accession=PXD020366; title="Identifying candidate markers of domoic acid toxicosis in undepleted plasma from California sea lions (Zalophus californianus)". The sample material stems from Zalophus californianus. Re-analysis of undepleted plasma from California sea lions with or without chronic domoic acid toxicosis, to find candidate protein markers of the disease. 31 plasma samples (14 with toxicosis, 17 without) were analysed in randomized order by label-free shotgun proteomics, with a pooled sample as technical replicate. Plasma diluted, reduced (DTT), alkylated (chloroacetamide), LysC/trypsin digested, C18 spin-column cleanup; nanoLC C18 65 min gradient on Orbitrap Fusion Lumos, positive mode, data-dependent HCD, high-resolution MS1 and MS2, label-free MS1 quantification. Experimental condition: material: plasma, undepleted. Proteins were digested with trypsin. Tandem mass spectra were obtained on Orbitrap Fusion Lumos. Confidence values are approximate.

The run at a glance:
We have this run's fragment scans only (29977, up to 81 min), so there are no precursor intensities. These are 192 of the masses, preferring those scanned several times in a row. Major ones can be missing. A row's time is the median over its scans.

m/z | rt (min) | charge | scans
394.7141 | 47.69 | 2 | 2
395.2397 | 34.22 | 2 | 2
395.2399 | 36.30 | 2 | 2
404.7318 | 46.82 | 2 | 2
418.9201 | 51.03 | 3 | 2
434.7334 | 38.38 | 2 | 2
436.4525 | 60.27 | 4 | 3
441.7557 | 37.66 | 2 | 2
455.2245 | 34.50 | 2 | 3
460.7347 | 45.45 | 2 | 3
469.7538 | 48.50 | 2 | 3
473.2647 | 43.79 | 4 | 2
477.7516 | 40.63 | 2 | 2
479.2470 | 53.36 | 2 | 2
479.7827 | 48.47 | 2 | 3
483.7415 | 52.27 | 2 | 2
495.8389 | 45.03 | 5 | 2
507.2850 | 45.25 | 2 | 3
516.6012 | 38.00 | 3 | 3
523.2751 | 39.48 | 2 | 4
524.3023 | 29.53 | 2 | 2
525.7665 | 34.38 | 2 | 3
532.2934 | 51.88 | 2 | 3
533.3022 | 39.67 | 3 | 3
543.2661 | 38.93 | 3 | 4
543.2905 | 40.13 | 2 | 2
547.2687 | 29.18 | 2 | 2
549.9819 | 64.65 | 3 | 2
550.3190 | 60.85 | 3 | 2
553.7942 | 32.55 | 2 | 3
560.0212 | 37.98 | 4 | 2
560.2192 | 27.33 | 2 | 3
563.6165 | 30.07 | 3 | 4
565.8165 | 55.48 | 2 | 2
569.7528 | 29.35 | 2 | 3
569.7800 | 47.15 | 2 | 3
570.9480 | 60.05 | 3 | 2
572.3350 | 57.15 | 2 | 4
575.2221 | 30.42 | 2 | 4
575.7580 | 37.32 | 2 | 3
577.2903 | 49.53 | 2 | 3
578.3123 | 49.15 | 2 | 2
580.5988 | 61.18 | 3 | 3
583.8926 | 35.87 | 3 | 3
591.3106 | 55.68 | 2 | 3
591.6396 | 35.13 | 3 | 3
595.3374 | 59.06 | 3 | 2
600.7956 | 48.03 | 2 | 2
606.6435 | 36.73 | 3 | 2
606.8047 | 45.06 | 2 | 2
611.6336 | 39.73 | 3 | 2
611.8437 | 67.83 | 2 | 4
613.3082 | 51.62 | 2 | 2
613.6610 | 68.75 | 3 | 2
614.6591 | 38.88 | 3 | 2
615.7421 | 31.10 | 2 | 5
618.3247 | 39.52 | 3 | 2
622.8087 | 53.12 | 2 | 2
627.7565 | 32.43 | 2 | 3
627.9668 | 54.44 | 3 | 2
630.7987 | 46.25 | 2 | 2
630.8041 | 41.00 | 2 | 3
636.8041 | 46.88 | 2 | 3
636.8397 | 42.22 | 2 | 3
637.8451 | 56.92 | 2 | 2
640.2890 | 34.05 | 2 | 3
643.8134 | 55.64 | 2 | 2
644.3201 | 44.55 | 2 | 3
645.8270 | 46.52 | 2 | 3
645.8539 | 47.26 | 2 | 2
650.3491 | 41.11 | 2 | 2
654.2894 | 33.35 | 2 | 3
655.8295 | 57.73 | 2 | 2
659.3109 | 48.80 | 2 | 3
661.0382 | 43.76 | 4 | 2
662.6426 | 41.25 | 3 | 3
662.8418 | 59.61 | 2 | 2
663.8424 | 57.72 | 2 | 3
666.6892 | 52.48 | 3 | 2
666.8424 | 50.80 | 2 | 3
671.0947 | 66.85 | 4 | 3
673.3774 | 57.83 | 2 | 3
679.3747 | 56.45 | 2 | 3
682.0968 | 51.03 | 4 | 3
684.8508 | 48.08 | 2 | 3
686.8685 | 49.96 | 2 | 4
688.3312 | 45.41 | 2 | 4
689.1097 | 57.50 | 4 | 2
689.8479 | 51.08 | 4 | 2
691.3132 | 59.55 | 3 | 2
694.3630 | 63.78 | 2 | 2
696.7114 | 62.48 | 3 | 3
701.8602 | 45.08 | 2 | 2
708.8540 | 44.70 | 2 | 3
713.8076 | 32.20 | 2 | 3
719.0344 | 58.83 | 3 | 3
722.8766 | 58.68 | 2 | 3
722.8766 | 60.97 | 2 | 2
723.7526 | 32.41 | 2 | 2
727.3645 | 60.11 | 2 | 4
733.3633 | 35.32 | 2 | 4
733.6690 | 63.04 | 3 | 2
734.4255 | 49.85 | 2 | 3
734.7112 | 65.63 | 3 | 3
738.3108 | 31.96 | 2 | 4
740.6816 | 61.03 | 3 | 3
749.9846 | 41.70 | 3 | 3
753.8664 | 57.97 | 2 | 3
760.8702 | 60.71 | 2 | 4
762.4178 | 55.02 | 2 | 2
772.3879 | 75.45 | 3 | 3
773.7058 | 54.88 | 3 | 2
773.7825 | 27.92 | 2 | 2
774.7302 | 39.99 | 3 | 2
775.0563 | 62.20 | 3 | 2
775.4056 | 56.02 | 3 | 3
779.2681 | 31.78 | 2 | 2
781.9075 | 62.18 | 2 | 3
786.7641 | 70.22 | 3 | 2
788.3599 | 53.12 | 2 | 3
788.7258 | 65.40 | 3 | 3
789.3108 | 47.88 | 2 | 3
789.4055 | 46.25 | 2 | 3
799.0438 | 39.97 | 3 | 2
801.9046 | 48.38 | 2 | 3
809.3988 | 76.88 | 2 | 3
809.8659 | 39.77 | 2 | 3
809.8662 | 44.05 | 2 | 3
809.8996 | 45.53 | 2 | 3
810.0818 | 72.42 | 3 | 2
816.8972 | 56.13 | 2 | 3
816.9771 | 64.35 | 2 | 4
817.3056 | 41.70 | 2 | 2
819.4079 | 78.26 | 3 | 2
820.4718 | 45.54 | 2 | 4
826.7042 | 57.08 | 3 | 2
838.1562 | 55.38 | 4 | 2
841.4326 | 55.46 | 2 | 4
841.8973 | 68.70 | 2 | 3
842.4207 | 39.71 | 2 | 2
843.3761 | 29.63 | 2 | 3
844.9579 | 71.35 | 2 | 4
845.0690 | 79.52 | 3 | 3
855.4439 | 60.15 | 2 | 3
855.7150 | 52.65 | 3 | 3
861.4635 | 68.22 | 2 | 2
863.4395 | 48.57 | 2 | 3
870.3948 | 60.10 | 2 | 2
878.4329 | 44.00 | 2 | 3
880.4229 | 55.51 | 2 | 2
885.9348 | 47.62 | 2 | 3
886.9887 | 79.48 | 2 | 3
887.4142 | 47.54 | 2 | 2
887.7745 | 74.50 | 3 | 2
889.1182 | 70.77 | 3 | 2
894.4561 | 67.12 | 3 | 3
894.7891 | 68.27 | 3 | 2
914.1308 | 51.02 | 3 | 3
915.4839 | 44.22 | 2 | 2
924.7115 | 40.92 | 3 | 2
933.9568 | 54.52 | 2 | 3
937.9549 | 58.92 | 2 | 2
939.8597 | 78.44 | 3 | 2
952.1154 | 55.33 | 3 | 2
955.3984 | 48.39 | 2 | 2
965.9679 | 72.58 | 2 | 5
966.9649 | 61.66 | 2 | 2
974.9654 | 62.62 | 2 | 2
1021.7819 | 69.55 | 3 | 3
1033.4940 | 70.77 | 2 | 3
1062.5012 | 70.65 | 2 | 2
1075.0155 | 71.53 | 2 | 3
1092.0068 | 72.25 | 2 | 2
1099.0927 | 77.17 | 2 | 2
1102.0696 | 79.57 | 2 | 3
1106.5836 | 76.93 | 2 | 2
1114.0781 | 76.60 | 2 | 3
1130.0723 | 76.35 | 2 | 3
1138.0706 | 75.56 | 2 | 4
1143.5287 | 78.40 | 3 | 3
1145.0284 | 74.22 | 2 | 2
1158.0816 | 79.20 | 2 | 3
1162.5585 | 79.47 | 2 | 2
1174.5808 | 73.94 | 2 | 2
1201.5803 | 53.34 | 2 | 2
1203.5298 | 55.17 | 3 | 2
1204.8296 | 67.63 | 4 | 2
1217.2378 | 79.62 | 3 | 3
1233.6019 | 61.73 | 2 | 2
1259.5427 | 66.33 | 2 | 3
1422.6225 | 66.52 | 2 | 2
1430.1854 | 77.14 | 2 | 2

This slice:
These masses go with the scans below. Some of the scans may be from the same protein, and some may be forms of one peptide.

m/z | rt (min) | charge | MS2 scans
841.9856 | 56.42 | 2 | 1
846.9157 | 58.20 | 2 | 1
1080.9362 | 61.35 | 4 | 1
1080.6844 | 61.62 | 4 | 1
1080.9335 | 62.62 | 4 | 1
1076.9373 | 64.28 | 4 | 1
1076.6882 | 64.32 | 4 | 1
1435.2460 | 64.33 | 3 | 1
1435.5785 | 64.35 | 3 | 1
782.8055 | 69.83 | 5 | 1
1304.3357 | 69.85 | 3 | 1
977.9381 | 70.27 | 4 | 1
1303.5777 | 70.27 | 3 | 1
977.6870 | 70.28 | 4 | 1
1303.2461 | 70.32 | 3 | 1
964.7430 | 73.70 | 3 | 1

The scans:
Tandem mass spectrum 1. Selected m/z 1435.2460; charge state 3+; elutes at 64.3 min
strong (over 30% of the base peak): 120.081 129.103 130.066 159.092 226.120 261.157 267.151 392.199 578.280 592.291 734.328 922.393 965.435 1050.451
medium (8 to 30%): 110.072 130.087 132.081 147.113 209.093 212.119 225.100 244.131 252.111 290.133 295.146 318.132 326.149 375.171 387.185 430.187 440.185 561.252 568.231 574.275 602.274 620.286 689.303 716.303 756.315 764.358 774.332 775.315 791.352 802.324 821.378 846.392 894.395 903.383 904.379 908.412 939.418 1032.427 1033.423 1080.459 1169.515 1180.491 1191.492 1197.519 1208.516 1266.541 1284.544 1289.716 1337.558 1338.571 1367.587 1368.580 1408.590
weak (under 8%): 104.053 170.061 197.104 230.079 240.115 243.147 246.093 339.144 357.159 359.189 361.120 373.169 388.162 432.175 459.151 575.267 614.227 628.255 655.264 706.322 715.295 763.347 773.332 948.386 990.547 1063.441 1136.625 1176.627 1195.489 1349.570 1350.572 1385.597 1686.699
What each peak is: y1 (147.113) | y2 (261.157) | y3 (392.199) | y4 (578.280) | y5 (764.358) | y6 (821.378) | y7 (908.412) | y8 (965.435) | y9 (1080.459) | y10 (1208.516) | y11 (1337.558) | y12 (1408.590) | b2 (295.146) | b5 (620.286) | b6 (734.328) | b7 (791.352) | b8 (922.393) | b9 (1050.451) | b10 (1197.519) | b11 (1284.544) | b12 (1385.597) | b14 (1686.699) | b23(2+) (1368.580) | y1-H2O (129.103) | y1-NH3 (130.087) | y2-H2O (243.147) | y2-NH3 (244.131) | y3-NH3 (375.171) | y4-NH3 (561.252) | y9-NH3 (1063.441) | y10-NH3 (1191.492) | b5-H2O (602.274) | b7-H2O (773.332) | b7-NH3 (774.332) | b8-H2O (904.379) | b9-H2O (1032.427) | b9-NH3 (1033.423) | b10-NH3 (1180.491) | b11-H2O (1266.541) | b12-H2O (1367.587) | a2 (267.151) | a5 (592.291) | a8 (894.395) | int. SH-CO (197.104) | int. SH (225.100) | int. DN (230.079) | int. MN (246.093) | int. HN (252.111) | int. TSH (326.149) | int. SHN (339.144) | int. C[+57.0215]AE (361.120) | int. WW (373.169) | int. GSGW (388.162) | int. GWW (430.187) | int. WMN (432.175) | int. DNDN (459.151) | imm. M (104.053) | imm. H (110.072) | imm. F (120.081) | imm. W (159.092) | y11 M+1 (1338.571)
Hits: {"FFTSHNGMQFSTWDNDNDKYEGNC[+57.0215]AEQDGSGWWMNK": "very high, 99%"}
Source protein: Fibrinogen gamma chain (FGG, A0A6J2DFB1)

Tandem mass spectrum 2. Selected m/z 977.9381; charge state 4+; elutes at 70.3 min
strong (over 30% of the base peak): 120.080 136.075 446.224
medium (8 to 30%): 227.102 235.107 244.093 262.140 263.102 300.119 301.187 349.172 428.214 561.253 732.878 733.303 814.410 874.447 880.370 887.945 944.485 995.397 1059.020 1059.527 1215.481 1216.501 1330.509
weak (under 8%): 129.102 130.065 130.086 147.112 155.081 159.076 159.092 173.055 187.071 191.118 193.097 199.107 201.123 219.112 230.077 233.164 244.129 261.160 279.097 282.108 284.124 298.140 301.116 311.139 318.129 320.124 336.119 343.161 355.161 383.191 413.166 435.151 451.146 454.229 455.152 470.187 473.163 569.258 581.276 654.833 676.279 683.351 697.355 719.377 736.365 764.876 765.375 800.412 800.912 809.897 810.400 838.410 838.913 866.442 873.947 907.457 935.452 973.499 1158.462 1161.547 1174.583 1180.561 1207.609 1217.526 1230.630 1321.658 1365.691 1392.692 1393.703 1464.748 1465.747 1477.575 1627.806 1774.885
What each peak is: y1 (147.112) | y2 (262.140) | y3 (349.172) | y4 (446.224) | y5 (561.253) | y6 (676.279) | y7 (733.303) | y8 (880.370) | y9 (995.397) | y10 (1158.462) | y11 (1215.481) | y12 (1330.509) | y13 (1477.575) | b4 (383.191) | b5 (454.229) | b6 (569.258) | b7 (697.355) | b12 (1393.703) | b13 (1464.748) | b13(2+) (732.878) | b14 (1627.806) | b14(2+) (814.410) | b15 (1774.885) | b15(2+) (887.945) | b16(2+) (944.485) | b19(2+) (1059.020) | b22(2+) (1180.561) | y1-NH3 (130.086) | y2-H2O (244.129) | y4-H2O (428.214) | a2 (129.102) | int. GP (155.081) | int. AD-CO (159.076) | int. GD (173.055) | int. AD (187.071) | int. AF-CO (191.118) | int. PE-CO (199.107) | int. AF (219.112) | int. PE (227.102) | int. GGD (230.077) | int. FI-CO (233.164) | int. YA (235.107) | int. GDA (244.093) | int. FI (261.160) | int. FD (263.102) | int. YD (279.097) | int. DPS-H2O (282.108) | int. GPE (284.124) | int. PEA (298.140) | int. DPS (300.119) | int. GGDA (301.116) | int. YF (311.139) | int. FDG (320.124) | int. DGY (336.119) | int. IGGD (343.161) | int. GPEA (355.161) | int. PEAD (413.166) | int. DFGD (435.151) | int. DGYD (451.146) | imm. F (120.080) | imm. Y (136.075) | b19(2+) M+1 (1059.527) | b13 M+1 (1465.747)
Hits: {"VGPEADKYRLTYAYFIGGDAGDAFDGYDFGDDPSDK with an M+1 precursor": "very high, 99%"}
Source protein: Fibrinogen gamma chain (FGG, A0A6J2DFB1)

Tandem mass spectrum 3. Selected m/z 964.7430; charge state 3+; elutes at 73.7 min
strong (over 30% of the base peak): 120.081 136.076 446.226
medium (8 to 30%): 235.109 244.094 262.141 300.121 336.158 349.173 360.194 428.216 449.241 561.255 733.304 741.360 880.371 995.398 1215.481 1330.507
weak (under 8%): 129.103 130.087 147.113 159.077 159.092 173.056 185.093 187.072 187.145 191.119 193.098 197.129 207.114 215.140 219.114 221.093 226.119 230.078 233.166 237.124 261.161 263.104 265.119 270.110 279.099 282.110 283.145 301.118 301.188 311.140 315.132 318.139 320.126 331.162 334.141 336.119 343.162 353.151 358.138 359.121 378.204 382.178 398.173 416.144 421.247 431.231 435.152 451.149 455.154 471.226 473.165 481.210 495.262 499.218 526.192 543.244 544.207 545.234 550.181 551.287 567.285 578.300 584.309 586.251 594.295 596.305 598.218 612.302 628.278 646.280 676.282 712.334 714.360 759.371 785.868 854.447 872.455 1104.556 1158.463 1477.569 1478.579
What each peak is: y1 (147.113) | y2 (262.141) | y3 (349.173) | y4 (446.226) | y5 (561.255) | y6 (676.282) | y7 (733.304) | y8 (880.371) | y9 (995.398) | y10 (1158.463) | y11 (1215.481) | y12 (1330.507) | y13 (1477.569) | b2 (215.140) | b3 (378.204) | b4 (449.241) | b5 (612.302) | b6 (759.371) | b7 (872.455) | y1-H2O (129.103) | y1-NH3 (130.087) | y3-H2O (331.162) | y4-H2O (428.216) | y5-H2O (543.244) | b2-H2O (197.129) | b3-H2O (360.194) | b4-H2O (431.231) | b5-H2O (594.295) | b6-H2O (741.360) | b7-H2O (854.447) | a2 (187.145) | a4 (421.247) | a5 (584.309) | int. DA-CO (159.077) | int. GD (173.056) | int. PS (185.093) | int. DA (187.072) | int. AF-CO (191.119) | int. GY-CO (193.098) | int. YA-CO (207.114) | int. AF (219.114) | int. GY (221.093) | int. GGD (230.078) | int. FI-CO (233.166) | int. YA (235.109) | int. TY-CO (237.124) | int. GDA (244.094) | int. FI (261.161) | int. FD (263.104) | int. TY (265.119) | int. YD (279.099) | int. DPS-H2O (282.110) | int. YF-CO (283.145) | int. DPS (300.121) | int. GGDA (301.118) | int. YF (311.140) | int. AGDA (315.132) | int. FDG (320.126) | int. DAF (334.141) | int. DGY (336.119) | int. TYA (336.158) | int. IGGD (343.162) | int. DAGD (359.121) | int. AYF (382.178) | int. YAY (398.173) | int. DFGD (435.152) | int. DGYD (451.149) | int. AYFI (495.262) | int. TYAY (499.218) | imm. F (120.081) | imm. Y (136.076) | y13 M+1 (1478.579)
Hits: {"LTYAYFIGGDAGDAFDGYDFGDDPSDK": "very high, 99%"}
Source protein: Fibrinogen gamma chain (FGG, A0A6J2DFB1)

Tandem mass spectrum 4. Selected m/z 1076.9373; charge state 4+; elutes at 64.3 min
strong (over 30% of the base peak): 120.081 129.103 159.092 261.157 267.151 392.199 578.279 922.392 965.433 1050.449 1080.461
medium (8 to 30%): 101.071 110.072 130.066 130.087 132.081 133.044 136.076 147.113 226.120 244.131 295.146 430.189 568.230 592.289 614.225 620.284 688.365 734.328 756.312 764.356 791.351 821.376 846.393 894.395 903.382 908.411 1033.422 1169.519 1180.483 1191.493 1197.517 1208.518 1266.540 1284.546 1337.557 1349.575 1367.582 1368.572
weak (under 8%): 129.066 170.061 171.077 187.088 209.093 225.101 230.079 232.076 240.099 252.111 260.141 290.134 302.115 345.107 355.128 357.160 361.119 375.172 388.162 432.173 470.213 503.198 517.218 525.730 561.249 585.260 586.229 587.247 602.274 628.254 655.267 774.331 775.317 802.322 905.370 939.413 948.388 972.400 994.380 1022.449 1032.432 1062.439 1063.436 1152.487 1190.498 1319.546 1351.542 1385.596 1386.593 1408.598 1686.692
What each peak is: y1 (147.113) | y2 (261.157) | y3 (392.199) | y4 (578.279) | y5 (764.356) | y6 (821.376) | y7 (908.411) | y8 (965.433) | y9 (1080.461) | y10 (1208.518) | y11 (1337.557) | y12 (1408.598) | b2 (295.146) | b5 (620.284) | b6 (734.328) | b7 (791.351) | b8 (922.392) | b9 (1050.449) | b9(2+) (525.730) | b10 (1197.517) | b11 (1284.546) | b12 (1385.596) | b14 (1686.692) | b23(2+) (1368.572) | y1-H2O (129.103) | y1-NH3 (130.087) | y2-NH3 (244.131) | y3-NH3 (375.172) | y4-NH3 (561.249) | y9-H2O (1062.439) | y9-NH3 (1063.436) | y10-H2O (1190.498) | y10-NH3 (1191.493) | y11-H2O (1319.546) | b5-H2O (602.274) | b7-NH3 (774.331) | b8-NH3 (905.370) | b9-H2O (1032.432) | b9-NH3 (1033.422) | b9-NH3(2+) (517.218) | b10-NH3 (1180.483) | b11-H2O (1266.540) | b12-H2O (1367.582) | a2 (267.151) | a5 (592.289) | a8 (894.395) | a9 (1022.449) | a10 (1169.519) | int. SH (225.101) | int. DN (230.079) | int. C[+57.0215]A (232.076) | int. HN (252.111) | int. WD (302.115) | int. DND (345.107) | int. C[+57.0215]AE (361.119) | int. GSGW (388.162) | int. GWW (430.189) | int. WMN (432.173) | imm. Q (101.071) | imm. H (110.072) | imm. F (120.081) | imm. C(cam) (133.044) | imm. Y (136.076) | imm. W (159.092) | b12 M+1 (1386.593)
Hits: {"FFTSHNGMQFSTWDNDNDKYEGNC[+57.0215]AEQDGSGWWMNK with an M+1 precursor": "high, 95%"}
Source protein: Fibrinogen gamma chain (FGG, A0A6J2DFB1)

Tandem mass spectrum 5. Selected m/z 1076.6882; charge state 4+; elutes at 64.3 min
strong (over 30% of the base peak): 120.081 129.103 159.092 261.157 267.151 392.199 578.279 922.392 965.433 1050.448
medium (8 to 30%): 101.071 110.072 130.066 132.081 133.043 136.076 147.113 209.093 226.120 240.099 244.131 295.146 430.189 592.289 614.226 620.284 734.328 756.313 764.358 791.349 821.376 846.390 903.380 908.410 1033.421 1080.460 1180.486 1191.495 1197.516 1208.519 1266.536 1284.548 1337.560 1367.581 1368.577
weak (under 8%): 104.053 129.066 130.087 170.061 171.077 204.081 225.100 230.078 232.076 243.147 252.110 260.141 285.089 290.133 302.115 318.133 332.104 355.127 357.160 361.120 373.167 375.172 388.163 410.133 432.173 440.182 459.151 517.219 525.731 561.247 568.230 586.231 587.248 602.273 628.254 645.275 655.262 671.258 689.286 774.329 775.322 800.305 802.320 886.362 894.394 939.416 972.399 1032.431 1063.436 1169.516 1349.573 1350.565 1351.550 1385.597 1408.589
The same neutral mass as scan 1, in a different charge state and at about the same time. The peaks in common include that scan's y5, y6, y7, y8, y9, y10, y11 and y12.
What each peak is: y1 (147.113) | y2 (261.157) | y3 (392.199) | y4 (578.279) | y5 (764.358) | y6 (821.376) | y7 (908.410) | y8 (965.433) | y9 (1080.460) | y10 (1208.519) | y11 (1337.560) | y12 (1408.589) | b2 (295.146) | b5 (620.284) | b6 (734.328) | b7 (791.349) | b8 (922.392) | b9 (1050.448) | b9(2+) (525.731) | b10 (1197.516) | b11 (1284.548) | b12 (1385.597) | y1-H2O (129.103) | y1-NH3 (130.087) | y2-H2O (243.147) | y2-NH3 (244.131) | y3-NH3 (375.172) | y4-NH3 (561.247) | y9-NH3 (1063.436) | y10-NH3 (1191.495) | b5-H2O (602.273) | b7-NH3 (774.329) | b9-H2O (1032.431) | b9-NH3 (1033.421) | b9-NH3(2+) (517.219) | b10-NH3 (1180.486) | b11-H2O (1266.536) | b12-H2O (1367.581) | a2 (267.151) | a5 (592.289) | a8 (894.394) | a10 (1169.516) | int. C[+57.0215]A-CO (204.081) | int. SH (225.100) | int. DN (230.078) | int. C[+57.0215]A (232.076) | int. HN (252.110) | int. WD (302.115) | int. GNC[+57.0215] (332.104) | int. C[+57.0215]AE (361.120) | int. WW (373.167) | int. GSGW (388.163) | int. GWW (430.189) | int. WMN (432.173) | int. DNDN (459.151) | imm. Q (101.071) | imm. M (104.053) | imm. H (110.072) | imm. F (120.081) | imm. C(cam) (133.043) | imm. Y (136.076) | imm. W (159.092) | b12-H2O M+1 (1368.577)
Hits: {"FFTSHNGMQFSTWDNDNDKYEGNC[+57.0215]AEQDGSGWWMNK": "very high, 99%"}
Source protein: Fibrinogen gamma chain (FGG, A0A6J2DFB1)

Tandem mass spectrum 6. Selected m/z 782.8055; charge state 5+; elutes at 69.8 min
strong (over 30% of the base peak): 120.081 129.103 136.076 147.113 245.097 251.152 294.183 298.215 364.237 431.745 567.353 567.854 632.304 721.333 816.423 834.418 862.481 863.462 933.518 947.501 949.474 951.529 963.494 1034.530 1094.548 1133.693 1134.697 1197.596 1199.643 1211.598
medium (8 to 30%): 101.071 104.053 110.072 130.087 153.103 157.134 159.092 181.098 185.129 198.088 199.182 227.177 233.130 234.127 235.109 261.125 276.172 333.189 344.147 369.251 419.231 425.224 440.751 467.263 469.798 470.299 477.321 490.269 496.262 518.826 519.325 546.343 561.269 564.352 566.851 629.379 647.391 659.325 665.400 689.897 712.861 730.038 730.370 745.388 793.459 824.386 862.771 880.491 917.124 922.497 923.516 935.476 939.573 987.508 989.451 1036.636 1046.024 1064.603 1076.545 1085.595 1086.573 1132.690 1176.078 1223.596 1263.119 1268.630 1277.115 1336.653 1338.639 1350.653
What each peak is: y1 (147.113) | y2 (294.183) | y3 (425.224) | y4 (496.262) | y5 (659.325) | y14(2+) (824.386) | y22(3+) (862.771) | y23(3+) (917.124) | y24(3+) (949.474) | b2 (251.152) | b3 (364.237) | b4 (477.321) | b5 (564.352) | b6 (665.400) | b7 (793.459) | b8 (880.491) | b8(2+) (440.751) | b9 (951.529) | y1-H2O (129.103) | y1-NH3 (130.087) | y2-H2O (276.172) | b5-H2O (546.343) | b6-H2O (647.391) | b8-H2O (862.481) | b8-NH3 (863.462) | b8-H2O(2+) (431.745) | b9-H2O (933.518) | b9-H2O(2+) (467.263) | imm. Q (101.071) | imm. M (104.053) | imm. H (110.072) | imm. F (120.081) | imm. Y (136.076) | imm. W (159.092)
Hits: {"IHLISTQSAIPYALRIQLEDWNGRTSTADYAMFK": "very high, 99%"}
Source protein: Fibrinogen gamma chain (FGG, A0A6J2DFB1)

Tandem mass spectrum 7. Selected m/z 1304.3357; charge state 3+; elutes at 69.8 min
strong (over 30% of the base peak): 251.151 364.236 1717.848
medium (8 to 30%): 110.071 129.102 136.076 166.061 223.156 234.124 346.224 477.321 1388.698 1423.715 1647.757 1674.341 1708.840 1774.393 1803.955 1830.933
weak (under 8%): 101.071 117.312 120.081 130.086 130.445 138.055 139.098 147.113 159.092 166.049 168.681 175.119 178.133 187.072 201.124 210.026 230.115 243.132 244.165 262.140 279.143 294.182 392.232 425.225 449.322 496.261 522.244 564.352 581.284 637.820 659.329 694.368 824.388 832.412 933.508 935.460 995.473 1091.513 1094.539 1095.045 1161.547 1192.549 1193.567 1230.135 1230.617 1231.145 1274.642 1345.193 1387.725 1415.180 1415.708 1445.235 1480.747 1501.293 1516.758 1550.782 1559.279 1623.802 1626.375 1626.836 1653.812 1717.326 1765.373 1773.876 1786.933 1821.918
Compared with scan 6, this peptide measures about 0.99 Da heavier. Shared peaks include scan 6's b4, b5, y1, y2, y3, y4, y5 and y14(2+).
What each peak is: y1 (147.113) | y2 (294.182) | y3 (425.225) | y4 (496.261) | y5 (659.329) | y14 (1647.757) | y14(2+) (824.388) | y24(2+) (1423.715) | y27(2+) (1559.279) | y28(2+) (1623.802) | y29(2+) (1674.341) | y30(2+) (1717.848) | y31(2+) (1774.393) | y32(2+) (1830.933) | b2 (251.151) | b3 (364.236) | b4 (477.321) | b5 (564.352) | b29(2+) (1626.836) | y1-H2O (129.102) | y1-NH3 (130.086) | y24-NH3(2+) (1415.180) | y27-NH3(2+) (1550.782) | y30-H2O(2+) (1708.840) | y31-H2O(2+) (1765.373) | y32-H2O(2+) (1821.918) | b3-H2O (346.224) | a2 (223.156) | a4 (449.322) | int. AD (187.072) | int. IS (201.124) | imm. Q (101.071) | imm. H (110.071) | imm. F (120.081) | imm. Y (136.076) | imm. W (159.092)
Hits: {"IHLISTQ[+0.9840]SAIPYALRIQLEDWNGRTSTADYAMFK": "moderate, 70%", "IHLISTQSAIPYALRIQ[+0.9840]LEDWNGRTSTADYAMFK": "very low, 10%"}
Source protein: Fibrinogen gamma chain (FGG, A0A6J2DFB1)

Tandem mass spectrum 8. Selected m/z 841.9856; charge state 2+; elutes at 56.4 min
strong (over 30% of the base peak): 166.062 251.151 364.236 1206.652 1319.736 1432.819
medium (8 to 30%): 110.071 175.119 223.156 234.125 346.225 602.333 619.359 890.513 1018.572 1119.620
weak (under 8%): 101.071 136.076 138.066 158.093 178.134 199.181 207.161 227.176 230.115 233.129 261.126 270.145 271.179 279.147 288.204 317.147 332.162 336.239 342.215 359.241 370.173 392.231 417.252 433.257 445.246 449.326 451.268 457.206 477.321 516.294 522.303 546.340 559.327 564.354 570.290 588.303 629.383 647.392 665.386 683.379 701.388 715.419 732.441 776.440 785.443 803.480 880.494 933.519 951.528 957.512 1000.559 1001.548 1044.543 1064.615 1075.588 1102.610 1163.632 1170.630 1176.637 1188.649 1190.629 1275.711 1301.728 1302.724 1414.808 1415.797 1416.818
Compared with scan 6, this peptide measures about 2227.03 Da lighter. Shared peaks include scan 6's b2, b3, b4, b5, b8 and b9.
What each peak is: y1 (175.119) | y2 (288.204) | y3 (359.241) | y4 (522.303) | y5 (619.359) | y6 (732.441) | y7 (803.480) | y8 (890.513) | y9 (1018.572) | y10 (1119.620) | y11 (1206.652) | y12 (1319.736) | y13 (1432.819) | y14(2+) (785.443) | b2 (251.151) | b3 (364.236) | b4 (477.321) | b5 (564.354) | b8 (880.494) | b9 (951.528) | b10 (1064.615) | y1-NH3 (158.093) | y2-NH3 (271.179) | y3-NH3 (342.215) | y5-NH3 (602.333) | y6-NH3 (715.419) | y9-H2O (1000.559) | y9-NH3 (1001.548) | y11-H2O (1188.649) | y12-H2O (1301.728) | y13-H2O (1414.808) | y13-NH3 (1415.797) | b3-H2O (346.225) | b5-H2O (546.340) | b6-H2O (647.392) | b7-NH3 (776.440) | b9-H2O (933.519) | a2 (223.156) | a3 (336.239) | a4 (449.326) | int. LI-CO (199.181) | int. LI (227.176) | int. TQ (230.115) | int. PY-CO (233.129) | int. PY (261.126) | int. STQ (317.147) | int. PYA (332.162) | int. AIPY (445.246) | int. HLIS (451.268) | imm. Q (101.071) | imm. H (110.071) | imm. Y (136.076) | y12-H2O M+1 (1302.724)
Hits: {"IHLISTQSAIPYALR": "very high, 99%"}
Source protein: Fibrinogen gamma chain (FGG, A0A6J2DFB1)

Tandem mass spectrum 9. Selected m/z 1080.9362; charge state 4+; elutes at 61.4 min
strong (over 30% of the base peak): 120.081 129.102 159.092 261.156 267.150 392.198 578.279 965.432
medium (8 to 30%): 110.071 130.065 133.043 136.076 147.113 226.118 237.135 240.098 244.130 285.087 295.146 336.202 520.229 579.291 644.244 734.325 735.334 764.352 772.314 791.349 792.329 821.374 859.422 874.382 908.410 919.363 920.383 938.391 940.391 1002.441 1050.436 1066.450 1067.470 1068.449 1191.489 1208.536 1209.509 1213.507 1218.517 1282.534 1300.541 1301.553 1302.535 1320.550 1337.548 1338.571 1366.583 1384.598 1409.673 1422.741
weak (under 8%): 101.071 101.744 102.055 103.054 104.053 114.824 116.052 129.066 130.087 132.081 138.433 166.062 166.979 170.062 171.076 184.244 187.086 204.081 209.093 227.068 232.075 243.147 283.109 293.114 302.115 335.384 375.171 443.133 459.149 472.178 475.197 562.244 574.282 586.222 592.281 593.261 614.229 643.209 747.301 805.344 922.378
What each peak is: y1 (147.113) | y2 (261.156) | y3 (392.198) | y4 (578.279) | y5 (764.352) | y6 (821.374) | y7 (908.410) | y8 (965.432) | y10 (1208.536) | y11 (1337.548) | b2 (295.146) | b6 (734.325) | b7 (791.349) | b8 (938.391) | b9 (1066.450) | b10 (1213.507) | b11 (1300.541) | y1-H2O (129.102) | y1-NH3 (130.087) | y2-H2O (243.147) | y2-NH3 (244.130) | y3-NH3 (375.171) | y10-NH3 (1191.489) | y11-NH3 (1320.550) | b8-CH4SO (874.382) | b8-H2O (920.383) | b9-CH4SO (1002.441) | b11-H2O (1282.534) | a2 (267.150) | int. C[+57.0215]A-CO (204.081) | int. C[+57.0215]A (232.075) | int. YE (293.114) | int. WD (302.115) | int. DNDN (459.149) | imm. Q (101.071) | imm. E (102.055) | imm. M (104.053) | imm. H (110.071) | imm. F (120.081) | imm. C(cam) (133.043) | imm. Y (136.076) | imm. W (159.092) | b6 M+1 (735.334) | b11 M+1 (1301.553)
Hits: {"FFTSHNGM[+15.9949]QFSTWDNDNDKYEGNC[+57.0215]AEQDGSGWWMNK with an M+1 precursor": "moderate, 80%"}
Source protein: Fibrinogen gamma chain (FGG, A0A6J2DFB1), if the peptide is right

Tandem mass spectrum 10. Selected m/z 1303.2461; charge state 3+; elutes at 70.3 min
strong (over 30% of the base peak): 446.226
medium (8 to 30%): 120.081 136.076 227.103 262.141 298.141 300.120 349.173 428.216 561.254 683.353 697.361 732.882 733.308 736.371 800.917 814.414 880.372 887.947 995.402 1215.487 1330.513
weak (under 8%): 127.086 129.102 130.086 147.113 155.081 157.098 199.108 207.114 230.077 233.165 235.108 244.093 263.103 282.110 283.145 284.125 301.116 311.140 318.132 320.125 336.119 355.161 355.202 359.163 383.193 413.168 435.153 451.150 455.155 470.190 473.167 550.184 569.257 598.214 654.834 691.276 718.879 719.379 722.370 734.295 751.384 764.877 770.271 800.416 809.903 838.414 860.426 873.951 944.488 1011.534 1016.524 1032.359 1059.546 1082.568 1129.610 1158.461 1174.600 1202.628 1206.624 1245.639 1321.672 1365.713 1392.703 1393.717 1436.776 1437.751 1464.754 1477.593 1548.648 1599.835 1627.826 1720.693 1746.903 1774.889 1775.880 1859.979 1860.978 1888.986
Compared with scan 3, this peptide measures about 1015.51 Da heavier. The peaks in common include that scan's y5, y7, y8, y9, y10, y11, y12 and y13. Moved by the same mass: scan 3's b3 to 1393.717 (b12 here), b4 to 1464.754 (b13 here), b5 to 1627.826 (b14 here), b6 to 1774.889 (b15 here).
What each peak is: y1 (147.113) | y2 (262.141) | y3 (349.173) | y4 (446.226) | y5 (561.254) | y7 (733.308) | y8 (880.372) | y9 (995.402) | y10 (1158.461) | y11 (1215.487) | y12 (1330.513) | y13 (1477.593) | b2 (157.098) | b4 (383.193) | b6 (569.257) | b7 (697.361) | b8 (860.426) | b9 (1016.524) | b10 (1129.610) | b12 (1393.717) | b13 (1464.754) | b13(2+) (732.882) | b14 (1627.826) | b14(2+) (814.414) | b15 (1774.889) | b15(2+) (887.947) | b16(2+) (944.488) | y1-NH3 (130.086) | y4-H2O (428.216) | a2 (129.102) | a4 (355.202) | a15 (1746.903) | int. GP-CO (127.086) | int. GP (155.081) | int. PE-CO (199.108) | int. YA-CO (207.114) | int. PE (227.103) | int. GGD (230.077) | int. YA (235.108) | int. GDA (244.093) | int. FD (263.103) | int. DPS-H2O (282.110) | int. YF-CO (283.145) | int. GPE (284.125) | int. PEA (298.141) | int. DPS (300.120) | int. GGDA (301.116) | int. YF (311.140) | int. FDG (320.125) | int. DGY (336.119) | int. GPEA (355.161) | int. PEAD (413.168) | int. DFGD (435.153) | int. DGYD (451.150) | imm. F (120.081) | imm. Y (136.076) | b15 M+1 (1775.880)
Hits: {"VGPEADKYRLTYAYFIGGDAGDAFDGYDFGDDPSDK": "very high, 99%"}
Source protein: Fibrinogen gamma chain (FGG, A0A6J2DFB1)

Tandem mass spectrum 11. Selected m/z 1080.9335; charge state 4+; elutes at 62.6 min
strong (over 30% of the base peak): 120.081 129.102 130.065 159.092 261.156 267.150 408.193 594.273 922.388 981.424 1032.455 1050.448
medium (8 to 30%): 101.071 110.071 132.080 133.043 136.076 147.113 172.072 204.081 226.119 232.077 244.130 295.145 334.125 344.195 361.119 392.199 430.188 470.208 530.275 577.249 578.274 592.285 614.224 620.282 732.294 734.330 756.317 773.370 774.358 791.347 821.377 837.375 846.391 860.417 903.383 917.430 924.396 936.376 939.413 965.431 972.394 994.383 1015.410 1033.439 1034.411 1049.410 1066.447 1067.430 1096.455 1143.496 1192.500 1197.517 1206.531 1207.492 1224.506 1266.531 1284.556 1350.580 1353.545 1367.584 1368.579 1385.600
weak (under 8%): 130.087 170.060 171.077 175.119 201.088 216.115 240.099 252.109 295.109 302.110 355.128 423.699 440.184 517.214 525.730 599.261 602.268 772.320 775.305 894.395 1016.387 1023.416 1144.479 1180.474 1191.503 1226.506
What each peak is: y1 (147.113) | y2 (261.156) | y3 (408.193) | y4 (594.273) | y6 (837.375) | y7 (924.396) | y8 (981.424) | y9 (1096.455) | y10 (1224.506) | y11 (1353.545) | b2 (295.145) | b5 (620.282) | b6 (734.330) | b7 (791.347) | b8 (922.388) | b9 (1050.448) | b9(2+) (525.730) | b10 (1197.517) | b10(2+) (599.261) | b11 (1284.556) | b12 (1385.600) | b17(2+) (1015.410) | b23(2+) (1368.579) | y1-H2O (129.102) | y1-NH3 (130.087) | y2-NH3 (244.130) | y3-CH4SO (344.195) | y4-CH4SO (530.275) | y4-NH3 (577.249) | y6-CH4SO (773.370) | y8-CH4SO (917.430) | y9-CH4SO (1032.455) | y10-NH3 (1207.492) | b5-H2O (602.268) | b9-NH3(2+) (517.214) | b10-NH3 (1180.474) | b11-H2O (1266.531) | b12-H2O (1367.584) | a2 (267.150) | a5 (592.285) | a8 (894.395) | int. NG (172.072) | int. AE (201.088) | int. C[+57.0215]A-CO (204.081) | int. C[+57.0215]A (232.077) | int. HN (252.109) | int. WM[+15.9949] (334.125) | int. C[+57.0215]AE (361.119) | int. GWW (430.188) | imm. Q (101.071) | imm. H (110.071) | imm. F (120.081) | imm. C(cam) (133.043) | imm. Y (136.076) | imm. W (159.092)
Hits: {"FFTSHNGMQFSTWDNDNDKYEGNC[+57.0215]AEQDGSGWWM[+15.9949]NK with an M+1 precursor": "moderate, 65%", "FFTSHNGMQFSTWDNDNDKYEGN[+0.9840]C[+57.0215]AEQDGSGWWM[+15.9949]NK": "very low, 15%", "FFTSHNGMQFSTWDN[+0.9840]DNDKYEGNC[+57.0215]AEQDGSGWWM[+15.9949]NK": "very low, 5%", "FFTSHNGMQFSTWDNDN[+0.9840]DKYEGNC[+57.0215]AEQDGSGWWM[+15.9949]NK": "very low, 5%"}
Source protein: Fibrinogen gamma chain (FGG, A0A6J2DFB1)

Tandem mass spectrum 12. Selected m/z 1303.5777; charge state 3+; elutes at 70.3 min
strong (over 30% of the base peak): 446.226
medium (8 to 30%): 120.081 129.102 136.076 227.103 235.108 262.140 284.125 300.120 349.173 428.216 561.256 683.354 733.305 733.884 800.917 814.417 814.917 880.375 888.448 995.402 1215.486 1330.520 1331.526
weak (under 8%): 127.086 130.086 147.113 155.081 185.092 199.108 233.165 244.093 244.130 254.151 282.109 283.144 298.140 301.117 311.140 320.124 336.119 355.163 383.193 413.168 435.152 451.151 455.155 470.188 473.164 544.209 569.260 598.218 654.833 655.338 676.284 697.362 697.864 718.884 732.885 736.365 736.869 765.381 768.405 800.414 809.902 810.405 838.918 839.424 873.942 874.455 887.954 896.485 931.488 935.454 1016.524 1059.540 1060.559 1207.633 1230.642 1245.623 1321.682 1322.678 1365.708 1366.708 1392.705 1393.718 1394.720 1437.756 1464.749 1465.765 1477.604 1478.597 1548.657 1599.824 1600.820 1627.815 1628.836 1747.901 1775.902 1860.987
What each peak is: y1 (147.113) | y2 (262.140) | y3 (349.173) | y4 (446.226) | y5 (561.256) | y6 (676.284) | y7 (733.305) | y8 (880.375) | y9 (995.402) | y11 (1215.486) | y12 (1330.520) | y13 (1477.604) | b3 (254.151) | b4 (383.193) | b6 (569.260) | b7 (697.362) | b9 (1016.524) | b11 (1230.642) | b12 (1393.718) | b13 (1464.749) | b13(2+) (732.885) | b14 (1627.815) | b14(2+) (814.417) | b15(2+) (887.954) | y1-NH3 (130.086) | y2-H2O (244.130) | y4-H2O (428.216) | a2 (129.102) | a14 (1599.824) | int. GP-CO (127.086) | int. GP (155.081) | int. PS (185.092) | int. PE-CO (199.108) | int. PE (227.103) | int. YA (235.108) | int. GDA (244.093) | int. DPS-H2O (282.109) | int. YF-CO (283.144) | int. GPE (284.125) | int. PEA (298.140) | int. DPS (300.120) | int. GGDA (301.117) | int. YF (311.140) | int. FDG (320.124) | int. DGY (336.119) | int. GPEA (355.163) | int. PEAD (413.168) | int. DFGD (435.152) | int. DGYD (451.151) | imm. F (120.081) | imm. Y (136.076) | b14(2+) M+1 (814.917) | b15(2+) M+1 (888.448) | y12 M+1 (1331.526) | b12 M+1 (1394.720) | y13 M+1 (1478.597) | a14 M+1 (1600.820)
Hits: {"VGPEADKYRLTYAYFIGGDAGDAFDGYDFGDDPSDK with an M+1 precursor": "very high, 99%"}
Source protein: Fibrinogen gamma chain (FGG, A0A6J2DFB1)

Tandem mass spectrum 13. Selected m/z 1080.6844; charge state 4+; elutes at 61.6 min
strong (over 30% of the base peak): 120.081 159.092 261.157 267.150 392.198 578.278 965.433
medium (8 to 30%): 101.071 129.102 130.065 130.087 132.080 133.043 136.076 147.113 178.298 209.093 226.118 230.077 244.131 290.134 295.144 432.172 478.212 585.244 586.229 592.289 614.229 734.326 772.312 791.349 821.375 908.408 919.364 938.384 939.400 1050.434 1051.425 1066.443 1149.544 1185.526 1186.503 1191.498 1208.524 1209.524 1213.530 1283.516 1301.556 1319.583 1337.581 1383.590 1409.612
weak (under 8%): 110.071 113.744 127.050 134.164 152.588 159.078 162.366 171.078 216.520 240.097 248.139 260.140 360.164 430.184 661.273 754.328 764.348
Compared with scan 5, the neutral mass is about 15.98 Da heavier. Shared peaks include scan 5's y3, y4, y5, y6, y7, y8, y10 and y11. Shifted by that mass: that scan's b8 to 938.384, b9 to 1066.443.
What each peak is: y1 (147.113) | y2 (261.157) | y3 (392.198) | y4 (578.278) | y5 (764.348) | y6 (821.375) | y7 (908.408) | y8 (965.433) | y10 (1208.524) | y11 (1337.581) | b2 (295.144) | b6 (734.326) | b7 (791.349) | b8 (938.384) | b9 (1066.443) | b10 (1213.530) | y1-H2O (129.102) | y1-NH3 (130.087) | y2-NH3 (244.131) | y10-NH3 (1191.498) | b11-NH3 (1283.516) | b12-H2O (1383.590) | a2 (267.150) | int. DN (230.077) | int. WMN (432.172) | imm. Q (101.071) | imm. H (110.071) | imm. F (120.081) | imm. C(cam) (133.043) | imm. Y (136.076) | imm. W (159.092) | y10 M+1 (1209.524)
Hits: {"FFTSHNGM[+15.9949]QFSTWDNDNDKYEGNC[+57.0215]AEQDGSGWWMNK": "high, 90%"}
Source protein: Fibrinogen gamma chain (FGG, A0A6J2DFB1)

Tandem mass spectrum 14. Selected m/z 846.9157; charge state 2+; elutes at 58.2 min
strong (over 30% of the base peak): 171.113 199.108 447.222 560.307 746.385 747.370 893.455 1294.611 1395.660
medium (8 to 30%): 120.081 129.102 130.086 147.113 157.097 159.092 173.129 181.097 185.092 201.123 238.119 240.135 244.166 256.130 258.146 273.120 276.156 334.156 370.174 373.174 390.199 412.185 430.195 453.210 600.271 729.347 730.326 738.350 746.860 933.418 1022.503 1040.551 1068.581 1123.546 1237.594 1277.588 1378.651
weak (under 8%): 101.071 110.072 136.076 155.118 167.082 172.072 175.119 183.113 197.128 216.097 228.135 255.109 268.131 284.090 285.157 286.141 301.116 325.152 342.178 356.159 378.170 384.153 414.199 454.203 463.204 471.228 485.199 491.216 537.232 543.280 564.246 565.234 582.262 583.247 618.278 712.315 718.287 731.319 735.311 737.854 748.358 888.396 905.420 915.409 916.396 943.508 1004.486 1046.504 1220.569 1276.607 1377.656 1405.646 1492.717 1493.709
What each peak is: y1 (147.113) | y2 (276.156) | y3 (390.199) | y4 (447.222) | y5 (560.307) | y6 (746.385) | y7 (893.455) | y8 (1022.503) | y9 (1123.546) | y10 (1237.594) | y11 (1294.611) | y12 (1395.660) | y13 (1492.717) | y13(2+) (746.860) | b2 (201.123) | y1-H2O (129.102) | y1-NH3 (130.086) | y2-H2O (258.146) | y3-NH3 (373.174) | y4-NH3 (430.195) | y5-NH3 (543.280) | y8-H2O (1004.486) | y10-NH3 (1220.569) | y11-H2O (1276.607) | y11-NH3 (1277.588) | y12-H2O (1377.656) | y13-H2O(2+) (737.854) | y13-NH3(2+) (738.350) | b2-H2O (183.113) | a2 (173.129) | int. SP-CO (157.097) | int. SP-H2O (167.082) | int. LG (171.113) | int. GN (172.072) | int. PT-H2O (181.097) | int. SP (185.092) | int. PT (199.108) | int. NT (216.097) | int. PTG-H2O (238.119) | int. TGN-H2O (255.109) | int. PTG (256.130) | int. SPT-H2O (268.131) | int. TGN (273.120) | int. LGN (285.157) | int. SPT (286.141) | int. GNE (301.116) | int. FW (334.156) | int. PTGN (370.174) | int. TEF (378.170) | int. LGNE (414.199) | int. TEFW (564.246) | imm. F (120.081) | imm. W (159.092) | y13 M+1 (1493.709)
Hits: {"LSPTGNTEFWLGNEK": "very high, 99%"}
Source protein: Fibrinogen gamma chain (FGG, A0A6J2DFB1)

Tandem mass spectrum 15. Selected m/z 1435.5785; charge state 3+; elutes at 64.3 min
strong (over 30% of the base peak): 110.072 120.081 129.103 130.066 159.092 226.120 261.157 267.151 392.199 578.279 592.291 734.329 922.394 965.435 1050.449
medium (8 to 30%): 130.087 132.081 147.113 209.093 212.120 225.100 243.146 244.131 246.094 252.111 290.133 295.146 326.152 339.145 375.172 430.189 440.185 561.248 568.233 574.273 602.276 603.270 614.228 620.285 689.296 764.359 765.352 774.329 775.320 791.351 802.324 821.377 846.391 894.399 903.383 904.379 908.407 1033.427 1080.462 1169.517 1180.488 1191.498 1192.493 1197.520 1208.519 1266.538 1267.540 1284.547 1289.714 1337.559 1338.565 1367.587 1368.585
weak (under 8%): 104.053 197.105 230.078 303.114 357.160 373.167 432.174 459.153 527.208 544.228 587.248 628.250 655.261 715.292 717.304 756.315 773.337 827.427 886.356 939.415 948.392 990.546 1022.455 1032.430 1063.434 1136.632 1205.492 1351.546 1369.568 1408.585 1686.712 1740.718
What each peak is: y1 (147.113) | y2 (261.157) | y3 (392.199) | y4 (578.279) | y5 (764.359) | y6 (821.377) | y7 (908.407) | y8 (965.435) | y9 (1080.462) | y10 (1208.519) | y11 (1337.559) | y12 (1408.585) | b2 (295.146) | b5 (620.285) | b6 (734.329) | b7 (791.351) | b8 (922.394) | b9 (1050.449) | b10 (1197.520) | b11 (1284.547) | b14 (1686.712) | y1-H2O (129.103) | y1-NH3 (130.087) | y2-H2O (243.146) | y2-NH3 (244.131) | y3-NH3 (375.172) | y4-NH3 (561.248) | y9-NH3 (1063.434) | y10-NH3 (1191.498) | b5-H2O (602.276) | b6-NH3 (717.304) | b7-H2O (773.337) | b7-NH3 (774.329) | b8-H2O (904.379) | b9-H2O (1032.430) | b9-NH3 (1033.427) | b10-NH3 (1180.488) | b11-H2O (1266.538) | b11-NH3 (1267.540) | b12-H2O (1367.587) | b12-NH3 (1368.585) | a2 (267.151) | a5 (592.291) | a8 (894.399) | a9 (1022.455) | int. SH-CO (197.105) | int. SH (225.100) | int. DN (230.078) | int. MN (246.094) | int. HN (252.111) | int. NGM (303.114) | int. SHN (339.145) | int. WW (373.167) | int. GWW (430.189) | int. WMN (432.174) | imm. M (104.053) | imm. H (110.072) | imm. F (120.081) | imm. W (159.092) | y10-NH3 M+1 (1192.493) | y11 M+1 (1338.565)
Hits: {"FFTSHNGMQFSTWDNDNDKYEGNC[+57.0215]AEQDGSGWWMNK with an M+1 precursor": "moderate, 80%", "FFTSHNGMQFSTWDNDN[+0.9840]DKYEGNC[+57.0215]AEQDGSGWWMNK": "very low, 5%", "FFTSHNGMQFSTWDNDNDKYEGN[+0.9840]C[+57.0215]AEQDGSGWWMNK": "very low, 5%"}
Source protein: Fibrinogen gamma chain (FGG, A0A6J2DFB1)

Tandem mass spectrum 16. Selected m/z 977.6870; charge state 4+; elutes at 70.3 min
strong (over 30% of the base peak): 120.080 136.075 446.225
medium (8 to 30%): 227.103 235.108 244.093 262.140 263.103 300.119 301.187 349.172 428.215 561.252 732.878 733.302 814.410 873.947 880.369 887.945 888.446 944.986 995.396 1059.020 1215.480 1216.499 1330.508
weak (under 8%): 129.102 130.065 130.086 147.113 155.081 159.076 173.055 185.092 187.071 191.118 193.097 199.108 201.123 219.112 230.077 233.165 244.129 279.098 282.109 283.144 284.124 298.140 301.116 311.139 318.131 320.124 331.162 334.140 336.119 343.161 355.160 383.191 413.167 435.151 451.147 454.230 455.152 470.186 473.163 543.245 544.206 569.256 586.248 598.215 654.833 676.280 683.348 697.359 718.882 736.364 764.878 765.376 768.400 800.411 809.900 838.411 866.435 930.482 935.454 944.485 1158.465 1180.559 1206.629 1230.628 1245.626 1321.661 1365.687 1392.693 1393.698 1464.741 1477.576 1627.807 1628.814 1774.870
Same neutral mass as scan 10, in a different charge state and at about the same time. Recurring here: that scan's y5, y7, y8, y9, y10, y11, y12 and y13.
What each peak is: y1 (147.113) | y2 (262.140) | y3 (349.172) | y4 (446.225) | y5 (561.252) | y6 (676.280) | y7 (733.302) | y8 (880.369) | y9 (995.396) | y10 (1158.465) | y11 (1215.480) | y12 (1330.508) | y13 (1477.576) | b4 (383.191) | b5 (454.230) | b6 (569.256) | b13 (1464.741) | b13(2+) (732.878) | b14 (1627.807) | b14(2+) (814.410) | b15 (1774.870) | b15(2+) (887.945) | b16(2+) (944.485) | b19(2+) (1059.020) | b22(2+) (1180.559) | y1-NH3 (130.086) | y2-H2O (244.129) | y3-H2O (331.162) | y4-H2O (428.215) | y5-H2O (543.245) | a2 (129.102) | int. GP (155.081) | int. AD-CO (159.076) | int. GD (173.055) | int. PS (185.092) | int. AD (187.071) | int. AF-CO (191.118) | int. PE-CO (199.108) | int. AF (219.112) | int. PE (227.103) | int. GGD (230.077) | int. YA (235.108) | int. GDA (244.093) | int. FD (263.103) | int. YD (279.098) | int. DPS-H2O (282.109) | int. YF-CO (283.144) | int. GPE (284.124) | int. PEA (298.140) | int. DPS (300.119) | int. GGDA (301.116) | int. YF (311.139) | int. FDG (320.124) | int. DAF (334.140) | int. DGY (336.119) | int. IGGD (343.161) | int. GPEA (355.160) | int. PEAD (413.167) | int. DFGD (435.151) | int. DGYD (451.147) | imm. F (120.080) | imm. Y (136.075) | b15(2+) M+1 (888.446) | b16(2+) M+1 (944.986) | b14 M+1 (1628.814)
Hits: {"VGPEADKYRLTYAYFIGGDAGDAFDGYDFGDDPSDK": "very high, 99%"}
Source protein: Fibrinogen gamma chain (FGG, A0A6J2DFB1)

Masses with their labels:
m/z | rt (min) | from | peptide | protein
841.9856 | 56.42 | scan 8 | IHLISTQSAIPYALR | FGG
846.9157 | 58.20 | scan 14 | LSPTGNTEFWLGNEK | FGG
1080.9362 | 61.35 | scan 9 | FFTSHNGM[+15.9949]QFSTWDNDNDKYEGNC[+57.0215]AEQDGSGWWMNK with an M+1 precursor (uncertain) | FGG, if the peptide is right
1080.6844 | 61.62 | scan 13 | FFTSHNGM[+15.9949]QFSTWDNDNDKYEGNC[+57.0215]AEQDGSGWWMNK | FGG
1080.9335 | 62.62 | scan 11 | FFTSHNGMQFSTWDNDNDKYEGNC[+57.0215]AEQDGSGWWM[+15.9949]NK with an M+1 precursor (uncertain) | FGG
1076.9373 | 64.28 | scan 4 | FFTSHNGMQFSTWDNDNDKYEGNC[+57.0215]AEQDGSGWWMNK with an M+1 precursor | FGG
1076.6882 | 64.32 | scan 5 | FFTSHNGMQFSTWDNDNDKYEGNC[+57.0215]AEQDGSGWWMNK | FGG
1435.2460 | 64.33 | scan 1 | FFTSHNGMQFSTWDNDNDKYEGNC[+57.0215]AEQDGSGWWMNK | FGG
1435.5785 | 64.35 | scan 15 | FFTSHNGMQFSTWDNDNDKYEGNC[+57.0215]AEQDGSGWWMNK with an M+1 precursor (uncertain) | FGG
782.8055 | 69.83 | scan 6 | IHLISTQSAIPYALRIQLEDWNGRTSTADYAMFK | FGG
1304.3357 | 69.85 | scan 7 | IHLISTQ[+0.9840]SAIPYALRIQLEDWNGRTSTADYAMFK (site uncertain) | FGG
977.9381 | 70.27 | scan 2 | VGPEADKYRLTYAYFIGGDAGDAFDGYDFGDDPSDK with an M+1 precursor | FGG
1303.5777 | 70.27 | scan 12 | VGPEADKYRLTYAYFIGGDAGDAFDGYDFGDDPSDK with an M+1 precursor | FGG
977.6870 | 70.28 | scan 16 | VGPEADKYRLTYAYFIGGDAGDAFDGYDFGDDPSDK | FGG
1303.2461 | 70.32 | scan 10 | VGPEADKYRLTYAYFIGGDAGDAFDGYDFGDDPSDK | FGG
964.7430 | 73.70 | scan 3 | LTYAYFIGGDAGDAFDGYDFGDDPSDK | FGG

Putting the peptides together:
- Scans 1, 2, 3, 4, 5, 6, 7, 8, 10, 11, 12, 13, 14, 15 and 16: 6 peptides of Fibrinogen gamma chain (FGG, A0A6J2DFB1). These scans cover residues 244-364 of its 445 residues. Scan 9 may belong here too.